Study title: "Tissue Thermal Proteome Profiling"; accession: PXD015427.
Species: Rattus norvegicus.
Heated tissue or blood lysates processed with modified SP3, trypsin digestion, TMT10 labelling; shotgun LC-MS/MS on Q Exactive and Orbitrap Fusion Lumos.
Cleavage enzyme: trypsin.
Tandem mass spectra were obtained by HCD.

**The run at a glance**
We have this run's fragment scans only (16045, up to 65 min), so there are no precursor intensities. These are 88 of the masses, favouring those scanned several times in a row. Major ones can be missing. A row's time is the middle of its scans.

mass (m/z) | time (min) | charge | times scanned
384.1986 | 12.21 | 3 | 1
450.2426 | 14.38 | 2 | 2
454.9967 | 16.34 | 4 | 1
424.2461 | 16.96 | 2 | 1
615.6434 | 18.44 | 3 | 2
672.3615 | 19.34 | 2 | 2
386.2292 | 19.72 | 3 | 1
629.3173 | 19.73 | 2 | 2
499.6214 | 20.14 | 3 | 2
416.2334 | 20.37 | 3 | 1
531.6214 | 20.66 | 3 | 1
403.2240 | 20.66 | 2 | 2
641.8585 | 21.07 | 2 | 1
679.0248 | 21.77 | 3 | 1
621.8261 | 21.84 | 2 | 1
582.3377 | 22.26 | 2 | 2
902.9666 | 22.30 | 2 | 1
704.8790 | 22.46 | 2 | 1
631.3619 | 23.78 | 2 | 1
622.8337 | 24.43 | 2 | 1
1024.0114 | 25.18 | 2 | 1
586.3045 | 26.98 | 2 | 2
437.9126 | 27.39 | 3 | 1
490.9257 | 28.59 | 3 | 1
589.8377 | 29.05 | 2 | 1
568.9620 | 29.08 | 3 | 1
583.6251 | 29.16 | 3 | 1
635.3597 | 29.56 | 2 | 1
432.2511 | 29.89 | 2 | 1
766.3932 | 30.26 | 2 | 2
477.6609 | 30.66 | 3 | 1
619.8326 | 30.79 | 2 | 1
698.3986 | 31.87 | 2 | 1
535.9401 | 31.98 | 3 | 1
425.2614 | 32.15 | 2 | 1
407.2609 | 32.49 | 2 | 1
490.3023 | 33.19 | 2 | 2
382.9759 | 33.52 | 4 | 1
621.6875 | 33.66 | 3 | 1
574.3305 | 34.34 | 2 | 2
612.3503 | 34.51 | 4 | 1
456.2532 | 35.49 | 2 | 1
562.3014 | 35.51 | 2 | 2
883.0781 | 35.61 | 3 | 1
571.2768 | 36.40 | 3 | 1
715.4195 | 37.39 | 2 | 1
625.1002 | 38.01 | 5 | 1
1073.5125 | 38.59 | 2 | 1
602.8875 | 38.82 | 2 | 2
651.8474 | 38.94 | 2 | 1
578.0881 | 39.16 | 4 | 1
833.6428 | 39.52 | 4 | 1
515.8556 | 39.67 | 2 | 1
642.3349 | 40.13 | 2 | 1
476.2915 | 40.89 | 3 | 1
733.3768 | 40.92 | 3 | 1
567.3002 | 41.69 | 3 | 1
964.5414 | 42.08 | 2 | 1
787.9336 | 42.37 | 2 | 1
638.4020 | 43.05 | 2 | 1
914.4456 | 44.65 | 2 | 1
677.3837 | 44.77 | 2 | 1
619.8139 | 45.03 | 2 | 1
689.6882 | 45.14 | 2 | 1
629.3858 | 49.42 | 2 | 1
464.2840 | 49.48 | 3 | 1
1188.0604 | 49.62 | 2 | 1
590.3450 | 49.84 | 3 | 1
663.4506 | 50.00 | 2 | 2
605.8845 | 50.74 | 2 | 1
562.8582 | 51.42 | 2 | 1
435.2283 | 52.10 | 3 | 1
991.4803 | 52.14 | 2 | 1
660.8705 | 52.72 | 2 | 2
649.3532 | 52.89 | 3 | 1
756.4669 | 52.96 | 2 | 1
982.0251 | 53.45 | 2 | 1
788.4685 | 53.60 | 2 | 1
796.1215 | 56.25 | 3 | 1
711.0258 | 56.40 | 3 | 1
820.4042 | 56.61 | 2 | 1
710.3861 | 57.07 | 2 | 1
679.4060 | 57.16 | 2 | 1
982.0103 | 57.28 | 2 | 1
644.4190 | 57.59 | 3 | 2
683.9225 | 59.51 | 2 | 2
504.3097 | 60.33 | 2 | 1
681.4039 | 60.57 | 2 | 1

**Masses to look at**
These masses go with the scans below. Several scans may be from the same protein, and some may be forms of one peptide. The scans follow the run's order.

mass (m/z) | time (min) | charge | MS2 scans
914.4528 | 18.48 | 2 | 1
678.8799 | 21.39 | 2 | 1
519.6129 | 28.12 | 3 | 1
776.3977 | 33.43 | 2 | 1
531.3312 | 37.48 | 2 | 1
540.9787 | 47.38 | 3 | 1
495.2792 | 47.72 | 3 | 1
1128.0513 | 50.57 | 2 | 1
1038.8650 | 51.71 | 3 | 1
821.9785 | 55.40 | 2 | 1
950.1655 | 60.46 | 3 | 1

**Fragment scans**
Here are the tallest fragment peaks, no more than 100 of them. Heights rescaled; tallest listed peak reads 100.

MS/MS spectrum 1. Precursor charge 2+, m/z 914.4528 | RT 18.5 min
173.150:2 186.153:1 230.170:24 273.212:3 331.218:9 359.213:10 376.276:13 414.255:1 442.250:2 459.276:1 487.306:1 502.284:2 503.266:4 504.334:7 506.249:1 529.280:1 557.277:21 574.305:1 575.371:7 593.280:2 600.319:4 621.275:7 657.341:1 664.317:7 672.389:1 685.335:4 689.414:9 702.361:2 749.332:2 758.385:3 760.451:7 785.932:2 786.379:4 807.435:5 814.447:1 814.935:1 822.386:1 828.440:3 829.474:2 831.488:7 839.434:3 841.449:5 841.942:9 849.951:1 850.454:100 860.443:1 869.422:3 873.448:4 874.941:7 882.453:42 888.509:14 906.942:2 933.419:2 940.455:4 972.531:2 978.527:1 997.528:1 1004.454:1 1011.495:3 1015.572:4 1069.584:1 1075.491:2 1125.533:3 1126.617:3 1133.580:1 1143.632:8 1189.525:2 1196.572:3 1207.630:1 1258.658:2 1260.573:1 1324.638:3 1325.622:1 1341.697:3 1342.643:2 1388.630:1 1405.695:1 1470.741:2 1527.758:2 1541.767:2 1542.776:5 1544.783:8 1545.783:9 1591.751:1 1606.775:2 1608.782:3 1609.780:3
Candidate: (tmt)-EM(ox)DQTM(ox)AANAQK(tmt) 99%
Protein: UMP-CMP kinase (Cmpk1, Q4KM73)
Matched peaks: 230.17 -> whole tag | 331.22 -> a1+ | 359.21 -> b1+ | 376.28 -> y1+ | 442.25 -> b2-CH4SO+ | 487.31 -> y2-NH3+ | 504.33 -> y2+ | 506.25 -> b2+ | 557.28 -> b3-CH4SO+ | 575.37 -> y3+ | 593.28 -> a3+ | 621.28 -> b3+ | 672.39 -> y4-NH3+ | 685.34 -> b4-CH4SO+ | 689.41 -> y4+ | 749.33 -> b4+ | 760.45 -> y5+ | 786.38 -> b5-CH4SO+ | 831.49 -> y6+ | 882.45 -> prec-CH4SO++ | 933.42 -> b6-CH4SO+ | 978.53 -> y7+ | 1004.45 -> b7-CH4SO+ | 1015.57 -> y8-CH4SO+ | 1075.49 -> b8-CH4SO+ | 1143.63 -> y9-CH4SO+ | 1207.63 -> y9+ | 1258.66 -> y10-CH4SO+ | 1260.57 -> b10-CH4SO+ | 1388.63 -> b11-CH4SO+ | 1405.70 -> y11-CH4SO+

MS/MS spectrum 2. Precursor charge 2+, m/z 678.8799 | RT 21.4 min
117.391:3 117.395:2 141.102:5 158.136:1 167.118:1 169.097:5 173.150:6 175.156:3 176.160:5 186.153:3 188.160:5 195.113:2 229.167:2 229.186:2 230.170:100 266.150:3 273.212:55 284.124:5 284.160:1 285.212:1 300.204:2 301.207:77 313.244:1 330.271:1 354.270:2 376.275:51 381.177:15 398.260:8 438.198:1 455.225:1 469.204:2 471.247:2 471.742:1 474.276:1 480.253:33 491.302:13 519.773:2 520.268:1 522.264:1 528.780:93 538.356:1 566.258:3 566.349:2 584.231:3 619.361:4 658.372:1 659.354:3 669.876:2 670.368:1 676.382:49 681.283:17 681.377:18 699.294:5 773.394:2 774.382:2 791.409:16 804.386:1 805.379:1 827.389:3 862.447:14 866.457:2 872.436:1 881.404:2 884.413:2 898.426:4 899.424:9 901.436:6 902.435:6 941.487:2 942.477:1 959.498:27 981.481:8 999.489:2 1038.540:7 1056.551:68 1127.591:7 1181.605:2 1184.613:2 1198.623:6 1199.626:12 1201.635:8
Candidate: (tmt)-APPADGQDK(tmt) 99%
Protein: Translin-associated protein X (Tsnax, Q9JHB5)
Matched peaks: 141.10 -> int. PA-CO | 167.12 -> int. PP-CO | 169.10 -> int. PA | 195.11 -> int. PP | 230.17 -> whole tag | 266.15 -> int. PPA | 273.21 -> a1+ | 284.12 -> int. PAD | 301.21 -> b1+ | 376.28 -> y1+ | 381.18 -> int. PPAD | 398.26 -> b2+ | 438.20 -> int. PPADG | 469.20 -> int. PADGQ | 471.25 -> y7-H2O++ | 471.74 -> y7-NH3++ | 474.28 -> y2-NH3+ | 480.25 -> y7++ | 491.30 -> y2+ | 519.77 -> y8-H2O++ | 520.27 -> y8-NH3++ | 528.78 -> y8++ | 538.36 -> a4+ | 566.26 -> int. PPADGQ | 566.35 -> b4+ | 584.23 -> int. PADGQD | 619.36 -> y3+ | 658.37 -> y4-H2O+ | 659.35 -> y4-NH3+ | 669.88 -> prec-H2O++ | 670.37 -> prec-NH3++ | 676.38 -> y4+ | 681.38 -> b5+ | 773.39 -> y5-H2O+ | 774.38 -> y5-NH3+ | 791.41 -> y5+ | 862.45 -> y6+ | 866.46 -> b7+ | 941.49 -> y7-H2O+ | 942.48 -> y7-NH3+ | 959.50 -> y7+ | 981.48 -> b8+ | 1038.54 -> y8-H2O+ | 1056.55 -> y8+

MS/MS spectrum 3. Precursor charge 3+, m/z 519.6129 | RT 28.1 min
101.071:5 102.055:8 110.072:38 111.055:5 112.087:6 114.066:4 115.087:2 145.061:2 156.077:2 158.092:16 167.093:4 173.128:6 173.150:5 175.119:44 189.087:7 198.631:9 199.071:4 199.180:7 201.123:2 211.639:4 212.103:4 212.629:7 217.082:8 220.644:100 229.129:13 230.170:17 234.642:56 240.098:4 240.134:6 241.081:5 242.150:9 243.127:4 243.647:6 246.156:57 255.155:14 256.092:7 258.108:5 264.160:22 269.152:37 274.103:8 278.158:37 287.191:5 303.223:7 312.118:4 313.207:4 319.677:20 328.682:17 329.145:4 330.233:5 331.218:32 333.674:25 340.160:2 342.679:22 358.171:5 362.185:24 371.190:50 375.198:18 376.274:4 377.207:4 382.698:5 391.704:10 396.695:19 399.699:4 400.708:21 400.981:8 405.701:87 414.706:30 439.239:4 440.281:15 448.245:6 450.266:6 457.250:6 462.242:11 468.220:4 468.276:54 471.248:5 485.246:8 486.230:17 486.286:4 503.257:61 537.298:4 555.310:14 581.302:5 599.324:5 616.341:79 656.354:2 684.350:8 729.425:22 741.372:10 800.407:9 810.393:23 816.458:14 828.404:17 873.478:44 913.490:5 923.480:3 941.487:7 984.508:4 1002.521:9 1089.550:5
Candidate: (tmt)-THSEGSLLQEAR 99%
Protein: Regulator of G-protein signaling 3 (Rgs3, P49797)
Matched peaks: 101.07 -> immonium Q | 102.06 -> immonium E | 110.07 -> immonium H | 112.09 -> immonium R-NH3 | 145.06 -> int. GS | 158.09 -> y1-NH3+ | 173.13 -> int. SL-CO | 175.12 -> y1+ | 189.09 -> int. SE-CO | 199.07 -> int. SE-H2O | 201.12 -> int. SL | 217.08 -> int. SE | 229.13 -> y2-NH3+ | 230.17 -> whole tag | 234.64 -> b2++ | 240.10 -> int. QE-H2O | 242.15 -> int. LQ | 243.13 -> y4-H2O++ | 246.16 -> y2+ | 256.09 -> int. SEG-H2O | 258.11 -> int. QE | 269.15 -> b3-H2O++ | 274.10 -> int. SEG | 278.16 -> b3++ | 303.22 -> a1+ | 329.15 -> int. QEA | 331.22 -> b1+ | 333.67 -> b4-H2O++ | 342.68 -> b4++ | 358.17 -> y3-NH3+ | 362.19 -> b5-H2O++ | 371.19 -> b5++ | 375.20 -> y3+ | 405.70 -> b6-H2O++ | 414.71 -> b6++ | 440.28 -> a2+ | 450.27 -> b2-H2O+ | 462.24 -> b7-H2O++ | 468.28 -> b2+ | 471.25 -> b7++ | 485.25 -> y4-H2O+ | 486.23 -> y4-NH3+ | 503.26 -> y4+ | 537.30 -> b3-H2O+ | 555.31 -> b3+ | 616.34 -> y5+ | 656.35 -> a4+ | 684.35 -> b4+ | 729.43 -> y6+ | 741.37 -> b5+ | 800.41 -> a6+ | 810.39 -> b6-H2O+ | 816.46 -> y7+ | 828.40 -> b6+ | 873.48 -> y8+ | 913.49 -> a7+ | 923.48 -> b7-H2O+ | 941.49 -> b7+ | 984.51 -> y9-H2O+ | 1002.52 -> y9+ | 1089.55 -> y10+

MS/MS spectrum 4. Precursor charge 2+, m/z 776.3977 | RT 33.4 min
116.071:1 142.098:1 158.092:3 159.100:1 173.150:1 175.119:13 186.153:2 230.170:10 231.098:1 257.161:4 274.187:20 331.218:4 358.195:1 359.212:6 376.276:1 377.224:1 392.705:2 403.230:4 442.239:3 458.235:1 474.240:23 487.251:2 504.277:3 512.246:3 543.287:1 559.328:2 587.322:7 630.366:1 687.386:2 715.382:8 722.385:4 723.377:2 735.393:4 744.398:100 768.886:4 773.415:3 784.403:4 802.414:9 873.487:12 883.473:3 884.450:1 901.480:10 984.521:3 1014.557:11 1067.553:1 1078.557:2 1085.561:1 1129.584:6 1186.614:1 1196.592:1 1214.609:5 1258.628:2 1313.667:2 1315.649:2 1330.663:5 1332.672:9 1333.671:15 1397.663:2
Candidate: (tmt)-EDIQSVM(ox)TEVR 99%
Protein: Coatomer subunit beta (Copb1, P23514)
Matched peaks: 158.09 -> y1-NH3+ | 175.12 -> y1+ | 230.17 -> whole tag | 257.16 -> y2-NH3+ | 274.19 -> y2+ | 331.22 -> a1+ | 359.21 -> b1+ | 403.23 -> y3+ | 474.24 -> b2+ | 487.25 -> y4-NH3+ | 504.28 -> y4+ | 559.33 -> a3+ | 587.32 -> b3+ | 687.39 -> a4+ | 715.38 -> b4+ | 744.40 -> prec-CH4SO++ | 773.42 -> y7-CH4SO+ | 784.40 -> b5-H2O+ | 802.41 -> b5+ | 873.49 -> a6+ | 883.47 -> b6-H2O+ | 884.45 -> b6-NH3+ | 901.48 -> b6+ | 984.52 -> b7-CH4SO+ | 1014.56 -> y9-CH4SO+ | 1078.56 -> y9+ | 1085.56 -> b8-CH4SO+ | 1129.58 -> y10-CH4SO+ | 1214.61 -> b9-CH4SO+

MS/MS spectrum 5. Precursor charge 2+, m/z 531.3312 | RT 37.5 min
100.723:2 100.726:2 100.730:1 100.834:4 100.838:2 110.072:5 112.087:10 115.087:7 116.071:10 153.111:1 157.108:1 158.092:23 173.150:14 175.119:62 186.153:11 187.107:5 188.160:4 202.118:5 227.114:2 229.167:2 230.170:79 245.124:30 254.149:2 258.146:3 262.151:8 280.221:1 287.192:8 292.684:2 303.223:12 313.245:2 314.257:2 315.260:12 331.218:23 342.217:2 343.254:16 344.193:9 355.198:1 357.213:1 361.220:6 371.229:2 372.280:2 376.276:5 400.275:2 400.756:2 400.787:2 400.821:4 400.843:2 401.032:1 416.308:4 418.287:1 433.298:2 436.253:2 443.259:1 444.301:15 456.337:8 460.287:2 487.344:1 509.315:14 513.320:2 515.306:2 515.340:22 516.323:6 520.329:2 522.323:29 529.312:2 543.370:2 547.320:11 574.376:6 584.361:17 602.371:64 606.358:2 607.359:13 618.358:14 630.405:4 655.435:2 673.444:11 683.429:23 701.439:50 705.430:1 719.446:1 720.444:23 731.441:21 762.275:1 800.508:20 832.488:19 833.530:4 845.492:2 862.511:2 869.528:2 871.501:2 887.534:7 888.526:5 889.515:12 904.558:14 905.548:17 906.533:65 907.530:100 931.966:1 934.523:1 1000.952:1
Candidate: (tmt)-TLASVVSR 99%
Protein: E3 ubiquitin-protein ligase TRIM65 (Trim65, D3ZY16)
Matched peaks: 112.09 -> immonium R-NH3 | 157.11 -> y1-H2O+ | 158.09 -> y1-NH3+ | 175.12 -> y1+ | 187.11 -> int. SV | 230.17 -> whole tag | 245.12 -> y2-NH3+ | 258.15 -> int. ASV | 262.15 -> y2+ | 303.22 -> a1+ | 331.22 -> b1+ | 344.19 -> y3-NH3+ | 357.21 -> int. ASVV | 361.22 -> y3+ | 371.23 -> int. LASV | 416.31 -> a2+ | 443.26 -> y4-NH3+ | 444.30 -> b2+ | 460.29 -> y4+ | 487.34 -> a3+ | 515.34 -> b3+ | 522.32 -> prec-H2O++ | 529.31 -> y5-H2O+ | 547.32 -> y5+ | 574.38 -> a4+ | 584.36 -> b4-H2O+ | 602.37 -> b4+ | 618.36 -> y6+ | 673.44 -> a5+ | 683.43 -> b5-H2O+ | 701.44 -> b5+ | 731.44 -> y7+ | 800.51 -> b6+ | 869.53 -> b7-H2O+ | 887.53 -> b7+

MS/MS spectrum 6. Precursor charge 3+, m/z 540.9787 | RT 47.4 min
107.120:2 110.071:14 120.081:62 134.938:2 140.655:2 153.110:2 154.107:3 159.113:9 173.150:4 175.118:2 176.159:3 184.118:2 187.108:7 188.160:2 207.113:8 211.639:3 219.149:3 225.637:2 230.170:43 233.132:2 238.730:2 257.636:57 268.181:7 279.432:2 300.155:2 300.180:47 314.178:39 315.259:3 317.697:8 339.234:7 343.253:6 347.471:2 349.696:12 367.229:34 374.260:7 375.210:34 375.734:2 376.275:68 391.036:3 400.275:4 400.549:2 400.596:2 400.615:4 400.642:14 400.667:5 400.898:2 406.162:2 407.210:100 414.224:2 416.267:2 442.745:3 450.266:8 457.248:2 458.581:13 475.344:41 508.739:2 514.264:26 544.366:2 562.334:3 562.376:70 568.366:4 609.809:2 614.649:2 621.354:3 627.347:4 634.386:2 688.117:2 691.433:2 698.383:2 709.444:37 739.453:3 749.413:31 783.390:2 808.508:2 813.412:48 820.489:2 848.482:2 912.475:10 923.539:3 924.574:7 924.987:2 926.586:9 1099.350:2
Candidate: (tmt)-HM(ox)LADVFSVK(tmt) 99%
Protein: Translin-associated protein X (Tsnax, Q9JHB5)
Matched peaks: 110.07 -> immonium H | 120.08 -> immonium F | 159.11 -> int. SV-CO | 184.12 -> b1++ | 187.11 -> int. SV | 230.17 -> whole tag | 257.64 -> b2++ | 300.16 -> int. LAD | 314.18 -> b3++ | 339.23 -> a1+ | 349.70 -> b4++ | 367.23 -> b1+ | 376.28 -> y1+ | 407.21 -> b5++ | 450.27 -> b2-CH4SO+ | 475.34 -> y2+ | 514.26 -> b2+ | 544.37 -> y3-H2O+ | 562.38 -> y3+ | 627.35 -> b3+ | 634.39 -> b4-CH4SO+ | 691.43 -> y4-H2O+ | 698.38 -> b4+ | 709.44 -> y4+ | 749.41 -> b5-CH4SO+ | 808.51 -> y5+ | 813.41 -> b5+ | 848.48 -> b6-CH4SO+ | 912.48 -> b6+ | 923.54 -> y6+

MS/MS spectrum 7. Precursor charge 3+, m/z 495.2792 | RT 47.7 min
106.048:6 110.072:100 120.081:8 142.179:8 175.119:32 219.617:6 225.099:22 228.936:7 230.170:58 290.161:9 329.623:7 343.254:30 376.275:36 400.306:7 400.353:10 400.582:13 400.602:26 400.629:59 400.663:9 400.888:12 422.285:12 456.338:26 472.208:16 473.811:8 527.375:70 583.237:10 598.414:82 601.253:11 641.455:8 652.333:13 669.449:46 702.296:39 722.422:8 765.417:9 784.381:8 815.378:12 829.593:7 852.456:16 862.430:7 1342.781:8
Candidate: (tmt)-ILAAALTEC(cam)HR 99%
Protein: Ran GTPase-activating protein 1 (Rangap1, Q66H32)
Matched peaks: 110.07 -> immonium H | 175.12 -> y1+ | 230.17 -> whole tag | 343.25 -> b1+ | 456.34 -> b2+ | 472.21 -> y3+ | 527.38 -> b3+ | 583.24 -> y4-H2O+ | 598.41 -> b4+ | 601.25 -> y4+ | 641.46 -> a5+ | 669.45 -> b5+ | 702.30 -> y5+ | 815.38 -> y6+

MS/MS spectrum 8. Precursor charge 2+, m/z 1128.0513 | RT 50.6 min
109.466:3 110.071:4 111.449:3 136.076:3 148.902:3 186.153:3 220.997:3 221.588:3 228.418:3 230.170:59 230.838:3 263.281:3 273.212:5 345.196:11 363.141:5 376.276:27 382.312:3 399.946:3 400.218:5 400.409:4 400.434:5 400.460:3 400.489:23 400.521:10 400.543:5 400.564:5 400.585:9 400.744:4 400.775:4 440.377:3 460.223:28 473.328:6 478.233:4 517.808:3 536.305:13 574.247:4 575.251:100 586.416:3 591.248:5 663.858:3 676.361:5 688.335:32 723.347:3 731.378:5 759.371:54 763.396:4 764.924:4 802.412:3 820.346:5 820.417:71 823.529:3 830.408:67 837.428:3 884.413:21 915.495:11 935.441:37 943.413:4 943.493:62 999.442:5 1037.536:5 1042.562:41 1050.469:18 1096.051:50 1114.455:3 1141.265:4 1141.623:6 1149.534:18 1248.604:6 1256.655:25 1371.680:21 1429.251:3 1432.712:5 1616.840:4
Candidate: (tmt)-DDDIAALVVDN(deam)GSGM(ox)C(cam)K(tmt) 99%
Protein: Actin, cytoplasmic 1 (Actb, P60711)
Matched peaks: 230.17 -> whole tag | 345.20 -> b1+ | 376.28 -> y1+ | 460.22 -> b2+ | 536.31 -> y2+ | 575.25 -> b3+ | 676.36 -> y4-CH4SO+ | 688.34 -> b4+ | 731.38 -> a5+ | 759.37 -> b5+ | 763.40 -> y5-CH4SO+ | 802.41 -> a6+ | 820.42 -> y6-CH4SO+ | 830.41 -> b6+ | 884.41 -> y6+ | 915.50 -> a7+ | 935.44 -> y7-CH4SO+ | 943.49 -> b7+ | 999.44 -> y7+ | 1042.56 -> b8+ | 1050.47 -> y8-CH4SO+ | 1096.05 -> prec-CH4SO++ | 1141.62 -> b9+ | 1149.53 -> y9-CH4SO+ | 1248.60 -> y10-CH4SO+ | 1256.66 -> b10+ | 1371.68 -> b11+ | 1616.84 -> y14-CH4SO+

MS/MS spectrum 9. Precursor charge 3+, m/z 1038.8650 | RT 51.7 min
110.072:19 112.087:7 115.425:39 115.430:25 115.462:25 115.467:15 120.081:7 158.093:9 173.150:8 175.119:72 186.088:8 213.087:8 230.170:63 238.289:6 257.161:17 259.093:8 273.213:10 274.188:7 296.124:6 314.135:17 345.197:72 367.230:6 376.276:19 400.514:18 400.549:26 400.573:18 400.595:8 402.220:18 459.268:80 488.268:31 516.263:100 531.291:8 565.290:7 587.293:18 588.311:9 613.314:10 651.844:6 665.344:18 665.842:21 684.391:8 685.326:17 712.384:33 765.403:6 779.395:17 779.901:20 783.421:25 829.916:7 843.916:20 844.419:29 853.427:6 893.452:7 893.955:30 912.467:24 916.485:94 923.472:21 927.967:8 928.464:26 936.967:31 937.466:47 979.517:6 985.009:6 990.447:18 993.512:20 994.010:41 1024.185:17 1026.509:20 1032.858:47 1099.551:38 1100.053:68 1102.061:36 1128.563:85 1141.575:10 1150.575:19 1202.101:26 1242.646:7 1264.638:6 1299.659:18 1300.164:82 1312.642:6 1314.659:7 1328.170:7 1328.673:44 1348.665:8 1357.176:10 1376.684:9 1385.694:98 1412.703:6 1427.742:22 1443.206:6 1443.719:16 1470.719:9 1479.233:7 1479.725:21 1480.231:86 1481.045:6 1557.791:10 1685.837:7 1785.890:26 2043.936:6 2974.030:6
Candidate: (tmt)-N(deam)GNPVAENFRVEEVSLPDTINEGQVR as its M+1 isotope 90%
Protein: Prostaglandin reductase 2 (Ptgr2, Q5BK81)
Matched peaks: 112.09 -> immonium R-NH3 | 120.08 -> immonium F | 158.09 -> y1-NH3+ | 175.12 -> y1+ | 186.09 -> int. GQ | 213.09 -> int. PD | 230.17 -> whole tag | 257.16 -> y2-NH3+ | 259.09 -> int. EE | 274.19 -> y2+ | 296.12 -> int. PDT-H2O | 314.14 -> int. PDT | 345.20 -> b1+ | 402.22 -> b2+ | 459.27 -> y4+ | 488.27 -> a3+ | 516.26 -> b3+ | 588.31 -> y5+ | 613.31 -> b4+ | 665.34 -> b10++ | 665.84 -> b10++ isotope | 684.39 -> a5+ | 685.33 -> y6-NH3+ | 712.38 -> b5+ | 765.40 -> b6-H2O+ | 779.40 -> b12++ | 779.90 -> b12++ isotope | 783.42 -> b6+ | 843.92 -> b13++ | 844.42 -> b13++ isotope | 893.45 -> b14++ | 893.96 -> b14++ isotope | 912.47 -> b7+ | 916.49 -> y8+ | 927.97 -> b15-H2O++ | 928.46 -> b15-NH3++ | 936.97 -> b15++ | 937.47 -> b15++ isotope | 985.01 -> b16-NH3++ | 993.51 -> b16++ | 994.01 -> b16++ isotope | 1026.51 -> b8+ | 1032.86 -> prec-NH3+++ | 1099.55 -> b18++ | 1100.05 -> b18++ isotope | 1128.56 -> y10+ | 1299.66 -> y23++ | 1300.16 -> y23++ isotope | 1312.64 -> b10-NH3+ | 1328.17 -> b22++ | 1328.67 -> y12+ | 1376.68 -> y25-NH3++ | 1427.74 -> y13+ | 1557.79 -> b12+ | 1685.84 -> y15+ | 1785.89 -> b14+

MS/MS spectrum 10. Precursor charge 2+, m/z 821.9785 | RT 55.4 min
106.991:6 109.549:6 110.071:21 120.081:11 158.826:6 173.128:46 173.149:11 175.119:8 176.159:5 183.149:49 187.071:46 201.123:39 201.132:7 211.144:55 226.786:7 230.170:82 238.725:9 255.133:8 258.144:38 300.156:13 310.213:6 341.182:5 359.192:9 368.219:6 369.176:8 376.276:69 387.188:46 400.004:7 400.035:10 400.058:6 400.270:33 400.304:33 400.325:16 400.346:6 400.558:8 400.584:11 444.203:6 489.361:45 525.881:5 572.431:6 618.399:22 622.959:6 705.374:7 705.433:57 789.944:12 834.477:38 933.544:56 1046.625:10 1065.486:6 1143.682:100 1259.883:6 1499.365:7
Candidate: SLGEIPIVESEIK(tmt) 99%
Protein: Coatomer subunit beta (Copb1, P23514)
Matched peaks: 173.13 -> a2+ | 183.15 -> int. IP-CO | 187.07 -> int. GE | 201.12 -> b2+ | 211.14 -> int. IP | 230.17 -> whole tag | 258.14 -> b3+ | 300.16 -> int. LGE | 310.21 -> int. PIV | 359.19 -> a4+ | 369.18 -> b4-H2O+ | 376.28 -> y1+ | 387.19 -> b4+ | 489.36 -> y2+ | 618.40 -> y3+ | 705.43 -> y4+ | 834.48 -> y5+ | 933.54 -> y6+ | 1046.63 -> y7+ | 1143.68 -> y8+

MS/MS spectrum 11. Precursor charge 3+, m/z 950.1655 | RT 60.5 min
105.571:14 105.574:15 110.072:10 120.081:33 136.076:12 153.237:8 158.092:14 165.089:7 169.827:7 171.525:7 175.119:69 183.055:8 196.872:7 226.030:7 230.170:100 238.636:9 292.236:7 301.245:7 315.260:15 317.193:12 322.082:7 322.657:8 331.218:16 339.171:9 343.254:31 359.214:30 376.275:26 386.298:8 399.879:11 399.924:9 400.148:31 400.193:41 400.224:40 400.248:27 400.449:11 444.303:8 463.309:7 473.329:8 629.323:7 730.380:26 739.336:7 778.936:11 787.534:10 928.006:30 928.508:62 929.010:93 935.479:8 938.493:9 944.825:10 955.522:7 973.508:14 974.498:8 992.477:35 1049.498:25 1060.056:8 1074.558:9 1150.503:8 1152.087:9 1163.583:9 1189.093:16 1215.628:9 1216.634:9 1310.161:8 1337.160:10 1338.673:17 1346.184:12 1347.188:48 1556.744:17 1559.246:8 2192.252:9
Candidate: (tmt)-EIEEFDGLEALRLEGNTVGVEAAR as its M+2 isotope 90%
Protein: Ran GTPase-activating protein 1 (Rangap1, Q66H32)
Matched peaks: 120.08 -> immonium F | 158.09 -> y1-NH3+ | 175.12 -> y1+ | 230.17 -> whole tag | 317.19 -> y3+ | 331.22 -> a1+ | 359.21 -> b1+ | 444.30 -> a2+ | 730.38 -> b4+ | 928.01 -> y18++ | 928.51 -> y18++ isotope | 929.01 -> y18++ 2nd isotope | 973.51 -> y10+ | 992.48 -> b6+ | 1049.50 -> b7+ | 1215.63 -> y12+ | 1216.63 -> y12+ isotope

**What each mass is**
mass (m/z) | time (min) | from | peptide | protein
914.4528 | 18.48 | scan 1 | (tmt)-EM(ox)DQTM(ox)AANAQK(tmt) | Cmpk1
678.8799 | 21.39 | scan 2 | (tmt)-APPADGQDK(tmt) | Tsnax
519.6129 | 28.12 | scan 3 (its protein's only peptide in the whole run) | (tmt)-THSEGSLLQEAR | Rgs3 (rests on one peptide)
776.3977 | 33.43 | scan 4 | (tmt)-EDIQSVM(ox)TEVR | Copb1
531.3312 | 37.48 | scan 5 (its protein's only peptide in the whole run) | (tmt)-TLASVVSR | Trim65 (rests on one peptide)
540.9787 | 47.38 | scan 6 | (tmt)-HM(ox)LADVFSVK(tmt) | Tsnax
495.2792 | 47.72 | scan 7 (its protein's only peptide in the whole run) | (tmt)-ILAAALTEC(cam)HR | Rangap1 (rests on one peptide)
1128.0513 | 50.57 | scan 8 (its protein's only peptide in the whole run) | (tmt)-DDDIAALVVDN(deam)GSGM(ox)C(cam)K(tmt) | Actb (rests on one peptide)
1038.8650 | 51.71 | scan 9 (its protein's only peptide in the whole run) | (tmt)-N(deam)GNPVAENFRVEEVSLPDTINEGQVR as its M+1 isotope | Ptgr2 (rests on one peptide)
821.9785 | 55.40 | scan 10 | SLGEIPIVESEIK(tmt) | Copb1
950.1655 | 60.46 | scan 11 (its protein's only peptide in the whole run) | (tmt)-EIEEFDGLEALRLEGNTVGVEAAR as its M+2 isotope | Rangap1 (rests on one peptide)

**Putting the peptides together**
- Scans 2 and 6: 2 peptides of Translin-associated protein X (Tsnax, Q9JHB5). These scans cover residues 165-173 and 270-279 of its 290 residues.
- Scans 4 and 10: 2 peptides of Coatomer subunit beta (Copb1, P23514). These scans cover residues 470-480 and 482-494 of its 953 residues.
- Scans 7 and 11: 2 peptides of Ran GTPase-activating protein 1 (Rangap1, Q66H32). These scans cover residues 44-67 and 161-171 of its 431 residues.